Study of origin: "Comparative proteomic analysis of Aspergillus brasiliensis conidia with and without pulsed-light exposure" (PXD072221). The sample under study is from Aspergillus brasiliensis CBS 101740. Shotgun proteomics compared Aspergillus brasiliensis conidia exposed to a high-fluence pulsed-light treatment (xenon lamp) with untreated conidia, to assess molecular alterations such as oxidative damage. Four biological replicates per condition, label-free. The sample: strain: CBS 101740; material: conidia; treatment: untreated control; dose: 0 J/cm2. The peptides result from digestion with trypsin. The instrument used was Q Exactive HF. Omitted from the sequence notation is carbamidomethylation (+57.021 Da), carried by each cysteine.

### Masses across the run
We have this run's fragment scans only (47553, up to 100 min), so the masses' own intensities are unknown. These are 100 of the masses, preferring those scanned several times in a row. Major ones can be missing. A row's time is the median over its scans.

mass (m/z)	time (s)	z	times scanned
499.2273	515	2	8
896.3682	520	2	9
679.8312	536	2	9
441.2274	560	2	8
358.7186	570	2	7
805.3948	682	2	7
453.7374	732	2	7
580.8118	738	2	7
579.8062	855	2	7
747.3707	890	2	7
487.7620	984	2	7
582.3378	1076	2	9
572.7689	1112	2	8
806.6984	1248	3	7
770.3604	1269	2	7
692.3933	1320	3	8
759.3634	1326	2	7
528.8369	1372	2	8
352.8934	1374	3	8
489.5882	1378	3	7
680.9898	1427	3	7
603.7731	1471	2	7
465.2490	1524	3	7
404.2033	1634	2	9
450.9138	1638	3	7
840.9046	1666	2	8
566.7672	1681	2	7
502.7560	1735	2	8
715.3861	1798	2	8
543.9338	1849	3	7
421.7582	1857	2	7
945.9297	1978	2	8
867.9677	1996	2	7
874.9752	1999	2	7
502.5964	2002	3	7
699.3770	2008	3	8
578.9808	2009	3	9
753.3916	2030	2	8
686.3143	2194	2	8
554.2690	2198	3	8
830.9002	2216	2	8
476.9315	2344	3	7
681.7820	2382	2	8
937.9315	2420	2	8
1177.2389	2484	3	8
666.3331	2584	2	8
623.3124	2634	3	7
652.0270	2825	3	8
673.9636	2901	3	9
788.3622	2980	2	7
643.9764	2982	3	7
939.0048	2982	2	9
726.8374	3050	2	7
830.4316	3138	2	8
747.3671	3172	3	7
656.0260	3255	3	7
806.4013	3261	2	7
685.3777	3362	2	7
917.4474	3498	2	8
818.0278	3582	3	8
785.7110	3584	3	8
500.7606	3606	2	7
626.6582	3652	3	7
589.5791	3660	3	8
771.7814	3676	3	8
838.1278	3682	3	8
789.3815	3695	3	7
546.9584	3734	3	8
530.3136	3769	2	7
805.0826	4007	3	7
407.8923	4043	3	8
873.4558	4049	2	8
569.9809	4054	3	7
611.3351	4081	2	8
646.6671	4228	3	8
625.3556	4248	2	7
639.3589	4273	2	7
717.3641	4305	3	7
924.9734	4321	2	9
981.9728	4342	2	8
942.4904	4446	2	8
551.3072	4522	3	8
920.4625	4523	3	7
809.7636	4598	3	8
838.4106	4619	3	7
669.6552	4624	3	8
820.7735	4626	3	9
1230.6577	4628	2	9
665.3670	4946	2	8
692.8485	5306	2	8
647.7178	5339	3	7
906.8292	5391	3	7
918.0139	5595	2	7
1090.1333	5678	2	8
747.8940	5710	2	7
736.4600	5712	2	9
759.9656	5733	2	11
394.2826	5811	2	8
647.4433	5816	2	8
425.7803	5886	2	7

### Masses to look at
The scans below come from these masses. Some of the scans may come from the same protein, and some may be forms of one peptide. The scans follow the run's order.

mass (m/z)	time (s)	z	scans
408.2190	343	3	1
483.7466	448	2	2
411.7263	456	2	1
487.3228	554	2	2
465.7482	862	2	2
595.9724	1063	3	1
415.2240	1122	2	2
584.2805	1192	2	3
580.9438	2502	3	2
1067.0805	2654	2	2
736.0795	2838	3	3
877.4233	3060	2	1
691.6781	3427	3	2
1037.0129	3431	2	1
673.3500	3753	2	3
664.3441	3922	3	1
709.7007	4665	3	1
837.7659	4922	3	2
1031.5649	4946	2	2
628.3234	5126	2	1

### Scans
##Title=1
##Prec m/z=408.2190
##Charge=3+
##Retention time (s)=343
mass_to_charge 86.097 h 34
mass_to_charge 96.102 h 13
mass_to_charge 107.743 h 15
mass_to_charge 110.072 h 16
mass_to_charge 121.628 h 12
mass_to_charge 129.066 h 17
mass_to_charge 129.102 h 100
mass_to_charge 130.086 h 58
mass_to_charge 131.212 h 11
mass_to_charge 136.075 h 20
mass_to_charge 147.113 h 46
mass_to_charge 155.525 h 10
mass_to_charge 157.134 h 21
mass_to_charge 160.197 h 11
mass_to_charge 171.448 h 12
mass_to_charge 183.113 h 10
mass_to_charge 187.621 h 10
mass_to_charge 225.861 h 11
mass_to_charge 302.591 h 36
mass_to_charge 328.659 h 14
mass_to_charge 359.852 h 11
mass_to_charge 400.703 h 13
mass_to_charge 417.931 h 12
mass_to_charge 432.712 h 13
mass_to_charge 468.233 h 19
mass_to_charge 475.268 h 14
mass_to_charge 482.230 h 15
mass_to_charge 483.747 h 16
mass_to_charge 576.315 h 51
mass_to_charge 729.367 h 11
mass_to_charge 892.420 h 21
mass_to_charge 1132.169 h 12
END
Peptide call: AGKEREEYLK
ID confidence: confident, 99%
Close rivals: none
Peak assignments: 86.10 immonium L/I | 129.07 b2 | 129.10 y1-H2O | 130.09 y1-NH3 | 136.08 immonium Y | 147.11 y1 | 400.70 b7++ | 482.23 b8++ | 483.75 y7++ | 576.32 y9++

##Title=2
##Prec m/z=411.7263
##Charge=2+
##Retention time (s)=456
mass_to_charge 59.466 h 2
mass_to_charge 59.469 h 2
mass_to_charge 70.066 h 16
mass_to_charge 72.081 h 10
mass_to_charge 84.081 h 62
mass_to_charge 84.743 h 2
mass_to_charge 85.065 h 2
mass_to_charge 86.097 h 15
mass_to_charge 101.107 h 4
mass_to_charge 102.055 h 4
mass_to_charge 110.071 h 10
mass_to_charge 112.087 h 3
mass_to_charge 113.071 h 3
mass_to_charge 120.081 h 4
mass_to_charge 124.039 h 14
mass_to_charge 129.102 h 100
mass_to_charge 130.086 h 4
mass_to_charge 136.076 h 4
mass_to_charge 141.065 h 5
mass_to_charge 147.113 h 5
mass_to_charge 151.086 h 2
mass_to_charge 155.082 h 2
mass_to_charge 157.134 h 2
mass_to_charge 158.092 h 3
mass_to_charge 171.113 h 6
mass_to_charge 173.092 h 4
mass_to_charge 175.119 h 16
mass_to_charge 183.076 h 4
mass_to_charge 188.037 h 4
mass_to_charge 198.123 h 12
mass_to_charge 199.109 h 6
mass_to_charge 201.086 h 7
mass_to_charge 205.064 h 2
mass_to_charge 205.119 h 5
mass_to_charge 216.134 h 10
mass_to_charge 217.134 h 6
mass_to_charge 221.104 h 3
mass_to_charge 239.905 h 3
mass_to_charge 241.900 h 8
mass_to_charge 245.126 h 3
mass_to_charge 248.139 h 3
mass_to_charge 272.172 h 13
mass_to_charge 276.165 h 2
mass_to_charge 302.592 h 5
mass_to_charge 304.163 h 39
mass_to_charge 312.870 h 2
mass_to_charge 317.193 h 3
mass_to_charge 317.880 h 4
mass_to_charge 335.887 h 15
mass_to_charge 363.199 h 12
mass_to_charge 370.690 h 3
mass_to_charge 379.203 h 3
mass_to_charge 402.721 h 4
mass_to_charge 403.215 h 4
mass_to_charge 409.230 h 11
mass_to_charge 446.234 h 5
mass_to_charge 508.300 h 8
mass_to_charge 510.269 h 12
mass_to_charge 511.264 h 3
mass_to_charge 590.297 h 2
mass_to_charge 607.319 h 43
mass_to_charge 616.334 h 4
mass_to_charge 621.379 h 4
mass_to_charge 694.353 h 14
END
Peptide call: KSPFSTR
ID confidence: confident, 99%
Close rivals: none
Peak assignments: 70.07 immonium P | 84.08 immonium K-NH3 | 101.11 a1 | 112.09 immonium R-NH3 | 120.08 immonium F | 158.09 y1-NH3 | 175.12 y1 | 198.12 b2-H2O | 199.11 b2-NH3 | 216.13 b2 | 276.17 y2 | 304.16 y5++ | 363.20 y3 | 402.72 prec-H2O++ | 403.22 prec-NH3++ | 510.27 y4 | 590.30 y5-NH3 | 607.32 y5 | 694.35 y6

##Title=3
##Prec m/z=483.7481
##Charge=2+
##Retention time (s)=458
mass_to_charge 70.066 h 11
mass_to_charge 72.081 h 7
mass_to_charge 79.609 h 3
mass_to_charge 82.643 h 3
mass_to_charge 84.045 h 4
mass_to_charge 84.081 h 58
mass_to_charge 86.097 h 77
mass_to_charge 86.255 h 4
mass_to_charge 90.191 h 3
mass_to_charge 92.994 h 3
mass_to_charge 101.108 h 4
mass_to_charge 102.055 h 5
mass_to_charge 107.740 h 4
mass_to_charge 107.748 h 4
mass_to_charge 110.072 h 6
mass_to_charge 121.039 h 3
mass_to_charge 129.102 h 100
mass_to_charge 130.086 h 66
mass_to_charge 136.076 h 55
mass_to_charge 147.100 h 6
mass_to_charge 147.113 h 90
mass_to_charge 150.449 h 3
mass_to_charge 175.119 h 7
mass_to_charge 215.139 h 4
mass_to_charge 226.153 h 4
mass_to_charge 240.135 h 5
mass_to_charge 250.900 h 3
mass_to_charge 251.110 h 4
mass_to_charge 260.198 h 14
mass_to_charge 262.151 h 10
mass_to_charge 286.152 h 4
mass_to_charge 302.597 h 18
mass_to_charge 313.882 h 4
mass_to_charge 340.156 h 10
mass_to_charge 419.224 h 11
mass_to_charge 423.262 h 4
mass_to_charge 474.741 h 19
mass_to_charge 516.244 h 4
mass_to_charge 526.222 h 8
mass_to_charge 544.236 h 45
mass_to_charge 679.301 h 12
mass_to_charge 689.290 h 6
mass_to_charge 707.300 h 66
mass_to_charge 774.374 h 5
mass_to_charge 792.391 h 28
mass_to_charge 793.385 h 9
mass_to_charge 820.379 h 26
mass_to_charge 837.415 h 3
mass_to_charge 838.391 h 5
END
Peptide call: EREEYLK
ID confidence: confident, 98%
Close rivals: none
Peak assignments: 84.05 immonium E-H2O | 84.08 immonium K-NH3 | 86.10 immonium L/I | 101.11 immonium K | 102.06 a1 | 129.10 y1-H2O | 130.09 y1-NH3 | 136.08 immonium Y | 147.11 y1 | 260.20 y2 | 286.15 b2 | 419.22 y6++ | 423.26 y3 | 474.74 prec-H2O++ | 516.24 a4 | 526.22 b4-H2O | 544.24 b4 | 679.30 a5 | 689.29 b5-H2O | 707.30 b5 | 792.39 a6 | 820.38 b6

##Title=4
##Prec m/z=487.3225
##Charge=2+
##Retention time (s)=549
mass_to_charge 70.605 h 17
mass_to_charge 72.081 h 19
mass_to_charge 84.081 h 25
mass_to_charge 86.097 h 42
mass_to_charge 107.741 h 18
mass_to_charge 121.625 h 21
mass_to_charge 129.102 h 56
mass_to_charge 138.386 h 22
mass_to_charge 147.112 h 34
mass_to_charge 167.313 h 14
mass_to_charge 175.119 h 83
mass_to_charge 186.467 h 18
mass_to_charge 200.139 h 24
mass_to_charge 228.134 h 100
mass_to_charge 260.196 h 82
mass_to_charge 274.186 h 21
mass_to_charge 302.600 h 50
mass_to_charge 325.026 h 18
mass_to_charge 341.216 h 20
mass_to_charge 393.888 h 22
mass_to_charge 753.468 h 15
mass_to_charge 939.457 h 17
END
Peptide call: no confident match

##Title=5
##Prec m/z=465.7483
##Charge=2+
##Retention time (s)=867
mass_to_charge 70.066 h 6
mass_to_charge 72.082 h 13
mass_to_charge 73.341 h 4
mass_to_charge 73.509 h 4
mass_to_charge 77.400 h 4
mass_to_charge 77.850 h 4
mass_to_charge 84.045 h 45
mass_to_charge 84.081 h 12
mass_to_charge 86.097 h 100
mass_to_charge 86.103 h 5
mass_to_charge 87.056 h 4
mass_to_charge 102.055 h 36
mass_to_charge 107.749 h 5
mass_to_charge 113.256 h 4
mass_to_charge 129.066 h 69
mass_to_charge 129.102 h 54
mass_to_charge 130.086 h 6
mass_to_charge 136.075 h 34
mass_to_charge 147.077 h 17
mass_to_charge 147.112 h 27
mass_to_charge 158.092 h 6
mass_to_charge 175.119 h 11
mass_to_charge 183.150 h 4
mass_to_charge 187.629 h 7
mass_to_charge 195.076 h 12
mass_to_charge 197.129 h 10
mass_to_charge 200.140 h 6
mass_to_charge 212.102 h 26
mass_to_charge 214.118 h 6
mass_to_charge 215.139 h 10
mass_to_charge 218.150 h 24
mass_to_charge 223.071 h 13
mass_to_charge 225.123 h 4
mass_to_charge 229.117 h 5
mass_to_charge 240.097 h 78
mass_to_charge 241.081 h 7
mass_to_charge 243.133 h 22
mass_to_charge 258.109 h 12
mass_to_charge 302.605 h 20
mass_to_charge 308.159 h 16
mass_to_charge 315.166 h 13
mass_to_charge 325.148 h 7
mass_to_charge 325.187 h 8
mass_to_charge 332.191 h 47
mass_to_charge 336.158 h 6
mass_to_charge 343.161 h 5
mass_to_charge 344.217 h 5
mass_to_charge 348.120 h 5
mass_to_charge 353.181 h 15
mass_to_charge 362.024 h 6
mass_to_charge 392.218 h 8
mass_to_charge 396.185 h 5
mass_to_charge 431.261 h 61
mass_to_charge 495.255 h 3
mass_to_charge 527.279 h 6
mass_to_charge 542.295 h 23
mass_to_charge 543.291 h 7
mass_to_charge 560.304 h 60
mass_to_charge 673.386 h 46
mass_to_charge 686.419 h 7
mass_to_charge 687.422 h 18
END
Peptide call: EQLEVNAK
ID confidence: confident, 99%
Close rivals: none
Peak assignments: 72.08 immonium V | 84.05 immonium E-H2O | 84.08 immonium K-NH3 | 86.10 immonium L/I | 87.06 immonium N | 102.06 a1 | 129.10 y1-H2O | 130.09 y1-NH3 | 147.11 y1 | 200.14 y2-H2O | 214.12 VN internal | 215.14 LE-CO internal | 218.15 y2 | 225.12 LE-H2O internal | 229.12 EV internal | 240.10 b2-H2O | 241.08 b2-NH3 | 243.13 LE internal | 258.11 b2 | 315.17 y3-NH3 | 325.15 EVN-H2O internal | 332.19 y3 | 343.16 EVN internal | 353.18 b3-H2O | 392.22 y7-H2O++ | 431.26 y4 | 542.30 y5-H2O | 560.30 y5 | 673.39 y6

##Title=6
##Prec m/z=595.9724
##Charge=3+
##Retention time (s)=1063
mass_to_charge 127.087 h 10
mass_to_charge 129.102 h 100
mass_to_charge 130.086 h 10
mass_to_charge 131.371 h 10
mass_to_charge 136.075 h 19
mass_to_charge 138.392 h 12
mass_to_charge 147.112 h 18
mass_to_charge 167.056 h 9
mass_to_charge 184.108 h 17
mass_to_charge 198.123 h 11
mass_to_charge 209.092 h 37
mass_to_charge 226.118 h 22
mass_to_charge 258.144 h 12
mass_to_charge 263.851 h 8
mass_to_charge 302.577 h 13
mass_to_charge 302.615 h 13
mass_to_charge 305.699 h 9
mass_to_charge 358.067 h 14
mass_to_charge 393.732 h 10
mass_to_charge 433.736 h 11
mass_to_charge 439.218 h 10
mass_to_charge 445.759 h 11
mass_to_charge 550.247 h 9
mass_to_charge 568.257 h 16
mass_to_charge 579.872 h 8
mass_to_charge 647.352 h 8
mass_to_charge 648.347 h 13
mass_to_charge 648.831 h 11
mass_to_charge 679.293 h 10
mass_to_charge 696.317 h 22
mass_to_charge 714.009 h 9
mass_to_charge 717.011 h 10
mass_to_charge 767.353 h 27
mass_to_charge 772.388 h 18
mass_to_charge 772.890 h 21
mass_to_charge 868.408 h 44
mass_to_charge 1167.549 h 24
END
Peptide call: NKFTKGEITAQEYEK
ID confidence: confident, 99%
Close rivals: none
Peak assignments: 129.10 y1-H2O | 130.09 y1-NH3 | 136.08 immonium Y | 147.11 y1 | 226.12 b2-NH3 | 258.14 y2-H2O | 439.22 y3 | 550.25 y4-H2O | 568.26 y4 | 679.29 y5-NH3 | 696.32 y5 | 767.35 y6 | 772.39 y13++ | 772.89 y13++ M+1 | 868.41 y7 | 1167.55 y10

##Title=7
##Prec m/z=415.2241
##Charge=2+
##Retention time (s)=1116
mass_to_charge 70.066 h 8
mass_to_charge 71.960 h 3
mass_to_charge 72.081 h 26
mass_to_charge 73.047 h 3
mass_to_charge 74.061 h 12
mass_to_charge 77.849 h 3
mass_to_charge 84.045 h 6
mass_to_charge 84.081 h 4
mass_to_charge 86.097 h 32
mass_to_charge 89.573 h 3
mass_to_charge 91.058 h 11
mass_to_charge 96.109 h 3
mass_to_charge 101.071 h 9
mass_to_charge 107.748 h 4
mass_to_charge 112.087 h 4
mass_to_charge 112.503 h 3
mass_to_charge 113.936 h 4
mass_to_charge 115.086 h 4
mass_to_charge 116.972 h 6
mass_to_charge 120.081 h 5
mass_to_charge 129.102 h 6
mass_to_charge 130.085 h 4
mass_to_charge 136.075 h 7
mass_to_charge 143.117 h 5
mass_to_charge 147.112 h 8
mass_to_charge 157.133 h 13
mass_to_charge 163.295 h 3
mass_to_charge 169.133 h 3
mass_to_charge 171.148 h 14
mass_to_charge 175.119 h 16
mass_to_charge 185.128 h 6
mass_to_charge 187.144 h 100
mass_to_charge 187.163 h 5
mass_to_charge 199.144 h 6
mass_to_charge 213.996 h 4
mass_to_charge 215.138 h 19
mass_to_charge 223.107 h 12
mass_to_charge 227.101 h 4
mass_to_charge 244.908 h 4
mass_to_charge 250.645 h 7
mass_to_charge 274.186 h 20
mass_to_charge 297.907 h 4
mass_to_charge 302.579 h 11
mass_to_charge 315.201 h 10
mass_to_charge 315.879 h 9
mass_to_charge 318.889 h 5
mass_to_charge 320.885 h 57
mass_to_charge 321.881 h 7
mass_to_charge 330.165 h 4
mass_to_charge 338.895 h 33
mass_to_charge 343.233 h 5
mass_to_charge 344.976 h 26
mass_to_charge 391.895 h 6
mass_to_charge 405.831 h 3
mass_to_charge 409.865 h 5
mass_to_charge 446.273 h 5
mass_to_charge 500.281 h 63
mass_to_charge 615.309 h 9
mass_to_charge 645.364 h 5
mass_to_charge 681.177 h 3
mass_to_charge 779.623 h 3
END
Peptide call: TLDPEVR
ID confidence: likely, 75%
Close rivals: anything else - unlikely, 25%
Peak assignments: 70.07 immonium P | 72.08 immonium V | 74.06 a1 | 84.05 immonium E-H2O | 86.10 immonium L/I | 112.09 immonium R-NH3 | 175.12 y1 | 187.14 a2 | 215.14 b2 | 227.10 PE internal | 250.65 y4++ | 274.19 y2 | 330.17 b3 | 500.28 y4 | 615.31 y5

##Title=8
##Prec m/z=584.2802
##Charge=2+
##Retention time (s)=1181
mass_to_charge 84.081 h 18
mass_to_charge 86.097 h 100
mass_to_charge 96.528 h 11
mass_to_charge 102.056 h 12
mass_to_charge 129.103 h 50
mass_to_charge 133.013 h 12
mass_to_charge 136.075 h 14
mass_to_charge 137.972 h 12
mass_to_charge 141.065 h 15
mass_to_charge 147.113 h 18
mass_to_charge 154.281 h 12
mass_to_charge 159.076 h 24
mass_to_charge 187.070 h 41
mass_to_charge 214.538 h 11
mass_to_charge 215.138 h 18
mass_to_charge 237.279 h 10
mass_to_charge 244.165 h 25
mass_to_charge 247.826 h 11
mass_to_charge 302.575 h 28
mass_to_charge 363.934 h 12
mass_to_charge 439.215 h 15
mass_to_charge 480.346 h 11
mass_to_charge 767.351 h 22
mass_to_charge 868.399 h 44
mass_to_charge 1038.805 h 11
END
Against scan 6, this peptide measures about 618.35 Da lighter. Recurring here: scan 6's y1, y3, y6 and y7.
Peptide call: GEITAQEYEK
ID confidence: confident, 99%
Close rivals: none
Peak assignments: 84.08 immonium K-NH3 | 86.10 immonium L/I | 102.06 immonium E | 129.10 y1-H2O | 136.08 immonium Y | 147.11 y1 | 159.08 a2 | 187.07 b2 | 215.14 IT internal | 439.22 y3 | 767.35 y6 | 868.40 y7

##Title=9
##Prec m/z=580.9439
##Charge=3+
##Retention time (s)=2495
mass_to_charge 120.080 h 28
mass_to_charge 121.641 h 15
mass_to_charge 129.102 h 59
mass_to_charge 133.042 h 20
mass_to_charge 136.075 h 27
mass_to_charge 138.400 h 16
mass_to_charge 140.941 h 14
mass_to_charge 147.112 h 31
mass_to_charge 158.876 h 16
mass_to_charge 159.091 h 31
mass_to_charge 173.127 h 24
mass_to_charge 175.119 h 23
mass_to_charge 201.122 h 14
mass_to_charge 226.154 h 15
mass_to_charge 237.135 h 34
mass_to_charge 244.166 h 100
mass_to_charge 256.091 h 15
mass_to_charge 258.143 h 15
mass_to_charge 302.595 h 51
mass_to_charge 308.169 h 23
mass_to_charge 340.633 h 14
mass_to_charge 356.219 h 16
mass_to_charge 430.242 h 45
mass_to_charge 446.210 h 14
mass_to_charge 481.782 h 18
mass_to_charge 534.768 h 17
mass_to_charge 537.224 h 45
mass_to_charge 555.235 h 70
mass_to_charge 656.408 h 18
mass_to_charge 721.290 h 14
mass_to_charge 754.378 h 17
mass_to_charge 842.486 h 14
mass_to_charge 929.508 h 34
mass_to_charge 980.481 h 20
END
Peptide call: VHACSPCSGELLWPK
ID confidence: confident, 99%
Close rivals: none
Peak assignments: 129.10 y1-H2O | 133.04 immonium C(cam) | 147.11 y1 | 159.09 immonium W | 226.15 y2-H2O | 237.14 b2 | 244.17 y2 | 308.17 b3 | 356.22 ELL internal | 430.24 y3 | 537.22 b5-H2O | 555.24 b5 | 656.41 y5 | 842.49 y7 | 929.51 y8

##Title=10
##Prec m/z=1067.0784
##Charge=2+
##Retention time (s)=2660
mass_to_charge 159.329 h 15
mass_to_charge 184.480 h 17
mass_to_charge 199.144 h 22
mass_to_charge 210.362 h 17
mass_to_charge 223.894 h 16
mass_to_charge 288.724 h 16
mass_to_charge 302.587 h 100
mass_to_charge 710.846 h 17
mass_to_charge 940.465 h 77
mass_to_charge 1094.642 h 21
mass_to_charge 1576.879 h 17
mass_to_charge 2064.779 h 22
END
Peptide call: VVVATSSSLLHVPHTLESEK
ID confidence: possible, 60%
Close rivals: anything else - possible, 40%
Peak assignments: 199.14 b2 | 940.47 y8 | 1094.64 b11

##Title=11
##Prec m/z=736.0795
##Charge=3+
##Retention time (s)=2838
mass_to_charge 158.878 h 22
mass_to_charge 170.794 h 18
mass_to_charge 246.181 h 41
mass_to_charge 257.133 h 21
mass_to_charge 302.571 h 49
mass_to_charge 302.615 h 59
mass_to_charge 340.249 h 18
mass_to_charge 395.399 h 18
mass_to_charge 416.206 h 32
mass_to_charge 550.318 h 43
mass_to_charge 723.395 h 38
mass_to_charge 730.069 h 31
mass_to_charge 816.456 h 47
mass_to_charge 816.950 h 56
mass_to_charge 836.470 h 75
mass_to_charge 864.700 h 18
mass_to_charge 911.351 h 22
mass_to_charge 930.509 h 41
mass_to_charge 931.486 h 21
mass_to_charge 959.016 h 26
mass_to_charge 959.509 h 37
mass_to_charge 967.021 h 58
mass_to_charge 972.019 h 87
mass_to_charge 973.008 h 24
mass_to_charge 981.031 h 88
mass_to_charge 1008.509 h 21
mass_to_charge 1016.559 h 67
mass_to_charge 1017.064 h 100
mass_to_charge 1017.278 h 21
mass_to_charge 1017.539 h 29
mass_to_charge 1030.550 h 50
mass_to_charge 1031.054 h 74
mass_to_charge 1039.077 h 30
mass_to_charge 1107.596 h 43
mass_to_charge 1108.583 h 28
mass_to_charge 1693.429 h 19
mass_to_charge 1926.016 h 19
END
Peptide call: CVRPPIIVGDISRPAPMTVK
ID confidence: probable, 90%
Close rivals: none
Peak assignments: 246.18 y2 | 257.13 b4++ | 416.21 b3 | 550.32 y10++ | 723.40 b6 | 730.07 prec-H2O+++ | 816.46 b15++ | 836.47 b7 | 930.51 b17++ | 972.02 b18-H2O++ | 981.03 b18++ | 1030.55 b19++ | 1031.05 b19++ M+1 | 1107.60 b10

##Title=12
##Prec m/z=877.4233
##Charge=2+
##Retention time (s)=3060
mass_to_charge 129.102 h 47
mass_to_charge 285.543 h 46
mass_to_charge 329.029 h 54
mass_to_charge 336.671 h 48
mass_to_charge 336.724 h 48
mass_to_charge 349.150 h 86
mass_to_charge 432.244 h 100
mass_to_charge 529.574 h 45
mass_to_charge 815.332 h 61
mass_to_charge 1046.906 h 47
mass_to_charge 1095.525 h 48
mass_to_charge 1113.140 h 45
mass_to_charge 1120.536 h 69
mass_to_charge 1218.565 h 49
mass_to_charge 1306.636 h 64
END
Peptide call: YANVWSAGDASSLPTSK
ID confidence: probable, 90%
Close rivals: none
Peak assignments: 129.10 y1-H2O | 349.15 b3 | 432.24 y4 | 1120.54 y12 | 1306.64 y13

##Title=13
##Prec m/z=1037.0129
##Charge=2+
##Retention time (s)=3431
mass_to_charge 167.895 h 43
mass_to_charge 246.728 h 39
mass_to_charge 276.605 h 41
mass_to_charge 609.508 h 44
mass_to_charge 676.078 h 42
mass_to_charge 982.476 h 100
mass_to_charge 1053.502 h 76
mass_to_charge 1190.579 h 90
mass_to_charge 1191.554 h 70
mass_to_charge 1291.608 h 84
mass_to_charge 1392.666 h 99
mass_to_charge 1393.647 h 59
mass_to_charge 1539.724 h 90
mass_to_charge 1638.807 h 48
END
Peptide call: LTGYVFTTHAWVQSYGSR
ID confidence: probable, 90%
Close rivals: none
Peak assignments: 982.48 y8 | 1053.50 y9 | 1190.58 y10 | 1291.61 y11 | 1392.67 y12 | 1539.72 y13 | 1638.81 y14

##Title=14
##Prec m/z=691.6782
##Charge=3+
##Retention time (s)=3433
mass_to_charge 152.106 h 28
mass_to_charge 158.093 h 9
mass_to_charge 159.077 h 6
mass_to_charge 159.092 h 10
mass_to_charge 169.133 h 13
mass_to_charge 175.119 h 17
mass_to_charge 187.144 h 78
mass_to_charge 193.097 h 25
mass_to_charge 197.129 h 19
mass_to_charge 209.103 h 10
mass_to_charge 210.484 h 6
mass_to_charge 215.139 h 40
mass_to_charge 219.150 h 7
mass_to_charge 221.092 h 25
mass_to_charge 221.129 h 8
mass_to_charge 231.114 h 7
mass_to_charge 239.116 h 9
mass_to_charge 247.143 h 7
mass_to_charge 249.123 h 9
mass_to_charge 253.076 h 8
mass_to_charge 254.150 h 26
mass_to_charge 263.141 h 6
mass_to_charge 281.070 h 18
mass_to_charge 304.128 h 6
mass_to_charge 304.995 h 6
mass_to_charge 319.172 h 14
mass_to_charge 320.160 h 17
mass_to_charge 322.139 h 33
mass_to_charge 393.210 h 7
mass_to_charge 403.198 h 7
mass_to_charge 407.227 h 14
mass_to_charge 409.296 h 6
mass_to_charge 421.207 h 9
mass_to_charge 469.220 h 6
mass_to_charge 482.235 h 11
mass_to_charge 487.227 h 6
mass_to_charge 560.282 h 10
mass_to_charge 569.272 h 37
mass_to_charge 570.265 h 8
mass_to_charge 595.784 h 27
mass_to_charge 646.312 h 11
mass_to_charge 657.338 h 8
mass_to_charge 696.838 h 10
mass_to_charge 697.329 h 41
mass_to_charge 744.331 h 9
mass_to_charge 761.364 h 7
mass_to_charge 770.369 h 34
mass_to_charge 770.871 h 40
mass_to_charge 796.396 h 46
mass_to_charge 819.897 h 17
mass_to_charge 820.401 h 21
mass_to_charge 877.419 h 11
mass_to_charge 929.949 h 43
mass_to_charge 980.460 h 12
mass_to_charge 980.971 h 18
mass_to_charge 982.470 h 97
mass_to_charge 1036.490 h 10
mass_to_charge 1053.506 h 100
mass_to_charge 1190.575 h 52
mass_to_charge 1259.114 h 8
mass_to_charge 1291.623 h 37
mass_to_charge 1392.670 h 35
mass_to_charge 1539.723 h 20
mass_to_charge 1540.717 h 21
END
Same neutral mass as scan 13, in a different charge state and at about the same time. Recurring here: scan 13's y8, y9, y10, y11, y12 and y13.
Peptide call: LTGYVFTTHAWVQSYGSR
ID confidence: confident, 99%
Close rivals: none
Peak assignments: 158.09 y1-NH3 | 159.08 TG internal | 159.09 immonium W | 175.12 y1 | 187.14 a2 | 193.10 GY-CO internal | 197.13 b2-H2O | 209.10 HA internal | 215.14 b2 | 219.15 VF-CO internal | 221.09 GY internal | 221.13 FT-CO internal | 231.11 FT-H2O internal | 239.12 TH internal | 247.14 VF internal | 249.12 FT internal | 254.15 b3-H2O | 263.14 YV internal | 304.13 TGY-H2O internal | 319.17 y3 | 320.16 GYV internal | 322.14 TGY internal | 421.21 TGYV internal | 482.24 y4 | 487.23 FTTH internal | 569.27 y5 | 595.78 y10++ | 646.31 y11++ | 696.84 y12++ | 697.33 y6 | 761.36 y13-H2O++ | 770.37 y13++ | 770.87 y13++ M+1 | 796.40 y7 | 819.90 y14++ | 820.40 y14++ M+1 | 929.95 y16++ | 980.46 y17++ | 982.47 y8 | 1036.49 y9-NH3 | 1053.51 y9 | 1190.58 y10 | 1291.62 y11 | 1392.67 y12 | 1539.72 y13 | 1540.72 y13 M+1

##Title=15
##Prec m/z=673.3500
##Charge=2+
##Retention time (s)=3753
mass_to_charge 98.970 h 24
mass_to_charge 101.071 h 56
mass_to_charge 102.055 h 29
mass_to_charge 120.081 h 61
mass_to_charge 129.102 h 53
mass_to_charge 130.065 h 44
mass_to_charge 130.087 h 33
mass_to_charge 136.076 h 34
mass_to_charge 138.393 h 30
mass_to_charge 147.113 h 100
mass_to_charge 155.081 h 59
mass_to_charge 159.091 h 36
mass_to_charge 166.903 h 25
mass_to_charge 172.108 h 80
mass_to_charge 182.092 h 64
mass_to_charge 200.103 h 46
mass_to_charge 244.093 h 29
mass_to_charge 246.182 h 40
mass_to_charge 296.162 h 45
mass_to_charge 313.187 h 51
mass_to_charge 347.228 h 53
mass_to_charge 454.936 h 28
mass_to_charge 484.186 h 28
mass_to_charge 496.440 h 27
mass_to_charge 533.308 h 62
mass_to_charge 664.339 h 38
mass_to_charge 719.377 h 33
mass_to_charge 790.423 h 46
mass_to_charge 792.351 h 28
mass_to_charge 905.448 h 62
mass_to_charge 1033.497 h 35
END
Peptide call: QALQDAWWTVK
ID confidence: confident, 99%
Close rivals: none
Peak assignments: 101.07 a1 | 129.10 y1-H2O | 130.09 y1-NH3 | 147.11 y1 | 159.09 immonium W | 172.11 a2 | 182.09 b2-H2O | 200.10 b2 | 244.09 QD internal | 246.18 y2 | 296.16 b3-NH3 | 313.19 b3 | 347.23 y3 | 533.31 y4 | 664.34 prec-H2O++ | 719.38 y5 | 790.42 y6 | 905.45 y7 | 1033.50 y8

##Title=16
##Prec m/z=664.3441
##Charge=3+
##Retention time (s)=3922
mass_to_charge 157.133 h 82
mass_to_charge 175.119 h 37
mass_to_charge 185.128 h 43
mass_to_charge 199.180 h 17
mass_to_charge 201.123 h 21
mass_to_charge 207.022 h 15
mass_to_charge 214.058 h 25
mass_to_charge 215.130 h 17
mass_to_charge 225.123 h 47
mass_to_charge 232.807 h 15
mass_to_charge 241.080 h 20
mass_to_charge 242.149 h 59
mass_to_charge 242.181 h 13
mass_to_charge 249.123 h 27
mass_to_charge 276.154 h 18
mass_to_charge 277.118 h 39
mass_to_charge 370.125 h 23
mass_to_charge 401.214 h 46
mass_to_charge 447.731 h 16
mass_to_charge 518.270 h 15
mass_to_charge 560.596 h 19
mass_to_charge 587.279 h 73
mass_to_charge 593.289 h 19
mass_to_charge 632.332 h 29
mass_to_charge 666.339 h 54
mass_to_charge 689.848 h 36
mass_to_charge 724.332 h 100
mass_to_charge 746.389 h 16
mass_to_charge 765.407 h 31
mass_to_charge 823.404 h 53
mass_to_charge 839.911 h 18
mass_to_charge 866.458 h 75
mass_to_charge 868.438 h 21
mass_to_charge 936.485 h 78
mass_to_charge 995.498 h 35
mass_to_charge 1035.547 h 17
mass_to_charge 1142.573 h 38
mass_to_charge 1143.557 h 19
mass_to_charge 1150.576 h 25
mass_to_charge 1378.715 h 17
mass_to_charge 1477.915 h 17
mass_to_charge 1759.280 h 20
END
Peptide call: IQEELDLDVLVHGEPER
ID confidence: confident, 99%
Close rivals: none
Peak assignments: 175.12 y1 | 225.12 b2-NH3 | 242.15 b2 | 401.21 y3 | 518.27 y9++ | 587.28 y5 | 632.33 y11++ | 689.85 y12++ | 724.33 y6 | 746.39 y13++ | 823.40 y7 | 936.49 y8 | 1035.55 y9 | 1150.58 y10 | 1378.72 y12
Probably mixed in: AIFETVGSFVEK, charge 2, m/z 663.85; its peaks: 185.13 b2 | 276.15 y2 | 666.34 y6 | 765.41 y7 | 866.46 y8 | 995.50 y9 | 1142.57 y10

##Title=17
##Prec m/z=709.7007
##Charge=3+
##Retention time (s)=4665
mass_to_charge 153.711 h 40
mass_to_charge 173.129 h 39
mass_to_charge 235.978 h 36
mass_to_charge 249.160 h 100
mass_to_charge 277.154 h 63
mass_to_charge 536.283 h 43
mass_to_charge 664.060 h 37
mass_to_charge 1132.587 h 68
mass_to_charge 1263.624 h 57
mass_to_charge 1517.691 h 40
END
Peptide call: IYISGDTLMFDDLKEIPR at M+1
ID confidence: possible, 60%
Close rivals: anything else - possible, 40%
Peak assignments: 249.16 a2 | 277.15 b2 | 1132.59 y9 | 1263.62 y10

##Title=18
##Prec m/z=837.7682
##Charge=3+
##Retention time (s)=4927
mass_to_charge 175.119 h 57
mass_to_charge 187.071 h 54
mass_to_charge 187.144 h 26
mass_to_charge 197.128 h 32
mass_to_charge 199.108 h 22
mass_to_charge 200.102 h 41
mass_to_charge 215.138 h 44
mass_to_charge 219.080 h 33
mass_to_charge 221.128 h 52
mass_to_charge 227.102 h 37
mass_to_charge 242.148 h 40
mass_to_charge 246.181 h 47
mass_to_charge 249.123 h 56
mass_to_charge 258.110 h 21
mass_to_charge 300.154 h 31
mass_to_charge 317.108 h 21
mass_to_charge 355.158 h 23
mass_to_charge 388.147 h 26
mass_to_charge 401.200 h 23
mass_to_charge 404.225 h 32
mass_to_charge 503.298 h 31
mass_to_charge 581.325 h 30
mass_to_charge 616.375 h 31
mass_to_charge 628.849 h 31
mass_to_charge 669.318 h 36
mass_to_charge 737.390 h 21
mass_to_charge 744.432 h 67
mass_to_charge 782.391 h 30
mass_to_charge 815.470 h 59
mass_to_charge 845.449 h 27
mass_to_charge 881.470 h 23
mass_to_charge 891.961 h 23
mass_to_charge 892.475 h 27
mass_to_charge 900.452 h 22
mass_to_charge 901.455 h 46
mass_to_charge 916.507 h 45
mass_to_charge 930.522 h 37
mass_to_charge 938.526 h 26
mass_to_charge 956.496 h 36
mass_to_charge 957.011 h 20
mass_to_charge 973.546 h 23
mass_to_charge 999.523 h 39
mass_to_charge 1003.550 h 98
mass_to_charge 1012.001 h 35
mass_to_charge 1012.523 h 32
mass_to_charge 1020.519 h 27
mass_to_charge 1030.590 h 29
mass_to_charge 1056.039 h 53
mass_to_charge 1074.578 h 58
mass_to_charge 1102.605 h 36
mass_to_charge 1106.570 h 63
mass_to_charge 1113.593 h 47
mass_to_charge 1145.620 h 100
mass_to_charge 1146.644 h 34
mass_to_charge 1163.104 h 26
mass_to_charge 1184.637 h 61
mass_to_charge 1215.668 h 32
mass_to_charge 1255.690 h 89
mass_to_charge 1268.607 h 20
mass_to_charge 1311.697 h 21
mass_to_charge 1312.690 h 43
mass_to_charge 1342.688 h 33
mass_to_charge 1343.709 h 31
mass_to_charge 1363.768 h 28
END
Peptide call: GEITAQEYEKFIEKEIEEVVK
ID confidence: confident, 99%
Close rivals: none
Peak assignments: 187.07 b2 | 246.18 y2 | 300.15 b3 | 401.20 b4 | 845.45 y7 | 891.96 y14++ | 956.50 y15++ | 973.55 y8 | 1012.00 y16-NH3++ | 1020.52 y16++ | 1056.04 y17++ | 1102.61 y9 | 1106.57 y18++ | 1163.10 y19++ | 1215.67 y10

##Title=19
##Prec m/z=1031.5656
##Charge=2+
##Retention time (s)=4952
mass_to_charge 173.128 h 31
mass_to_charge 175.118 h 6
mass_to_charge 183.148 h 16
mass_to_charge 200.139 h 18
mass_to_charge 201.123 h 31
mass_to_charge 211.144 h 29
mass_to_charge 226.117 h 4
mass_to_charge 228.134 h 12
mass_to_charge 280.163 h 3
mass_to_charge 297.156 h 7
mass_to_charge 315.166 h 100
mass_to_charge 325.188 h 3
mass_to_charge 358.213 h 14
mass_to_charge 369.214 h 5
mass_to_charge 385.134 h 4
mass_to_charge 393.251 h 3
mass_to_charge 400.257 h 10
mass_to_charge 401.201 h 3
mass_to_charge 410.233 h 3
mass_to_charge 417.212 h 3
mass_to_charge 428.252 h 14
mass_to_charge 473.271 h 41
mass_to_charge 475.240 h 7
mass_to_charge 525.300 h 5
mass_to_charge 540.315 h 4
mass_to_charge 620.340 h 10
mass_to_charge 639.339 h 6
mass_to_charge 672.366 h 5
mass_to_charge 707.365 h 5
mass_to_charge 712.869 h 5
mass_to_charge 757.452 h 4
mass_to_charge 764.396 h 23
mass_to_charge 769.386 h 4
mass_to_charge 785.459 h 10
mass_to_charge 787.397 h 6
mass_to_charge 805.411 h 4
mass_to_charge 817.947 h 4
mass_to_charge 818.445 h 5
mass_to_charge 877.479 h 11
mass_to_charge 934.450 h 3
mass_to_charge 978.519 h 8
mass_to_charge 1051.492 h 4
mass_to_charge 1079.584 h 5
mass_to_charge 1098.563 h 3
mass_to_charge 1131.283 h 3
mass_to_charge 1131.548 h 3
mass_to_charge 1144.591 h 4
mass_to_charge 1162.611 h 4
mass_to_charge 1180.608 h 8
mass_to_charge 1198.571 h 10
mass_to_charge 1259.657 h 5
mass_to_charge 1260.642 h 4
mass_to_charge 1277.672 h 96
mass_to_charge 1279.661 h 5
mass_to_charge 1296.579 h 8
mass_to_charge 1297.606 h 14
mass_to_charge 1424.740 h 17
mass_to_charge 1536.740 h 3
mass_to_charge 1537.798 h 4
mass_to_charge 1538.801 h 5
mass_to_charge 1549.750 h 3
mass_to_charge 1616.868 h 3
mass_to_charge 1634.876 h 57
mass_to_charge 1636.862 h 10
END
Peptide call: SINLPLFPTTTIGSFPQTK
ID confidence: confident, 99%
Close rivals: none
Peak assignments: 173.13 a2 | 183.15 LP-CO internal | 200.14 IN-CO internal | 201.12 b2 | 211.14 LP internal | 226.12 PQ internal | 228.13 IN internal | 297.16 b3-H2O | 315.17 b3 | 325.19 NLP internal | 358.21 y3-H2O | 400.26 a4 | 401.20 PTTT internal | 410.23 b4-H2O | 428.25 b4 | 473.27 y4 | 525.30 b5 | 620.34 y5 | 639.34 y12++ | 707.37 y6 | 712.87 y13++ | 764.40 y7 | 785.46 b7 | 817.95 y15++ | 818.45 y15++ M+1 | 877.48 y8 | 978.52 y9 | 1079.58 y10 | 1162.61 y11-H2O | 1180.61 y11 | 1259.66 y12-H2O | 1260.64 y12-NH3 | 1277.67 y12 | 1424.74 y13 | 1537.80 y14 | 1538.80 y14 M+1 | 1616.87 y15-H2O | 1634.88 y15

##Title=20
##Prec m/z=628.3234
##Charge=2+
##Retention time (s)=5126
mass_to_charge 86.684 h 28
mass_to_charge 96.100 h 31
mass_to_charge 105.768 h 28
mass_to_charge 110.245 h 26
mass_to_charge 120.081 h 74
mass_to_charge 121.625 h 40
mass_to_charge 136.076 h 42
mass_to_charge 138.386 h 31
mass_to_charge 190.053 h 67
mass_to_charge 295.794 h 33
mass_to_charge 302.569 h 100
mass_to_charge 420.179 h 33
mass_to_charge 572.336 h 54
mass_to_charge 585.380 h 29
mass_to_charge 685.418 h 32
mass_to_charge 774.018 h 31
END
Peptide call: [+42.0106]-M[+15.9949]FSFLPQISK
ID confidence: probable, 90%
Close rivals: none
Peak assignments: 120.08 immonium F | 190.05 b1 | 572.34 y5 | 685.42 y6

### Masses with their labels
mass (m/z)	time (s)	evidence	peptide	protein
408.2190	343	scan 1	AGKEREEYLK	5-methyltetrahydropteroyltriglutamate--homocysteine S-methyltransferase (A0A1L9UI03)
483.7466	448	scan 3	EREEYLK	5-methyltetrahydropteroyltriglutamate--homocysteine S-methyltransferase (A0A1L9UI03)
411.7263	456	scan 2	KSPFSTR	5-methyltetrahydropteroyltriglutamate--homocysteine S-methyltransferase (A0A1L9UI03)
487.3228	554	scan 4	unknown	-
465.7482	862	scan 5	EQLEVNAK	5-methyltetrahydropteroyltriglutamate--homocysteine S-methyltransferase (A0A1L9UI03)
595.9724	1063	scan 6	NKFTKGEITAQEYEK	5-methyltetrahydropteroyltriglutamate--homocysteine S-methyltransferase (A0A1L9UI03)
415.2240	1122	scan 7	TLDPEVR (uncertain)	5-methyltetrahydropteroyltriglutamate--homocysteine S-methyltransferase (A0A1L9UI03), if the peptide is right
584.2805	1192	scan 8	GEITAQEYEK	5-methyltetrahydropteroyltriglutamate--homocysteine S-methyltransferase (A0A1L9UI03)
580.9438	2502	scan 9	VHACSPCSGELLWPK	Enoyl reductase (ER) domain-containing protein (A0A1L9U371)
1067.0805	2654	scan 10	VVVATSSSLLHVPHTLESEK (uncertain)	5-methyltetrahydropteroyltriglutamate--homocysteine S-methyltransferase (A0A1L9UI03), if the peptide is right
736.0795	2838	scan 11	CVRPPIIVGDISRPAPMTVK	5-methyltetrahydropteroyltriglutamate--homocysteine S-methyltransferase (A0A1L9UI03)
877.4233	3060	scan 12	YANVWSAGDASSLPTSK	FAD/NAD(P)-binding domain-containing protein (A0A1L9UA02)
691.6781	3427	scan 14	LTGYVFTTHAWVQSYGSR	5-methyltetrahydropteroyltriglutamate--homocysteine S-methyltransferase (A0A1L9UI03)
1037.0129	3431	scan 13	LTGYVFTTHAWVQSYGSR	5-methyltetrahydropteroyltriglutamate--homocysteine S-methyltransferase (A0A1L9UI03)
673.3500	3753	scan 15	QALQDAWWTVK	Enoyl reductase (ER) domain-containing protein (A0A1L9U371)
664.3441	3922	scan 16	IQEELDLDVLVHGEPER	5-methyltetrahydropteroyltriglutamate--homocysteine S-methyltransferase (A0A1L9UI03)
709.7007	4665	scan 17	IYISGDTLMFDDLKEIPR at M+1 (uncertain)	Metallo-beta-lactamase domain-containing protein (A0A1L9UQM5), if the peptide is right
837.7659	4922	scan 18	GEITAQEYEKFIEKEIEEVVK	5-methyltetrahydropteroyltriglutamate--homocysteine S-methyltransferase (A0A1L9UI03)
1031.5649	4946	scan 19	SINLPLFPTTTIGSFPQTK	5-methyltetrahydropteroyltriglutamate--homocysteine S-methyltransferase (A0A1L9UI03)
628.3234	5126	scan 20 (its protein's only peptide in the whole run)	[+42.0106]-M[+15.9949]FSFLPQISK	MGS207 protein (A0A1L9UK93) (rests on one peptide)

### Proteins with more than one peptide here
- Scans 1, 2, 3, 5, 6, 8, 11, 13, 14, 16, 18 and 19: 11 peptides of 5-methyltetrahydropteroyltriglutamate--homocysteine S-methyltransferase (ASPBRDRAFT_31046, A0A1L9UI03). These scans cover residues 386-393, 424-430, 437-455, 462-504, 515-552 and 628-637 of its 774 residues. Scans 7 and 10 may belong here too.
- Scans 9 and 15: 2 peptides of Enoyl reductase (ER) domain-containing protein (ASPBRDRAFT_164088, A0A1L9U371). These scans cover residues 37-51 and 231-241 of its 328 residues.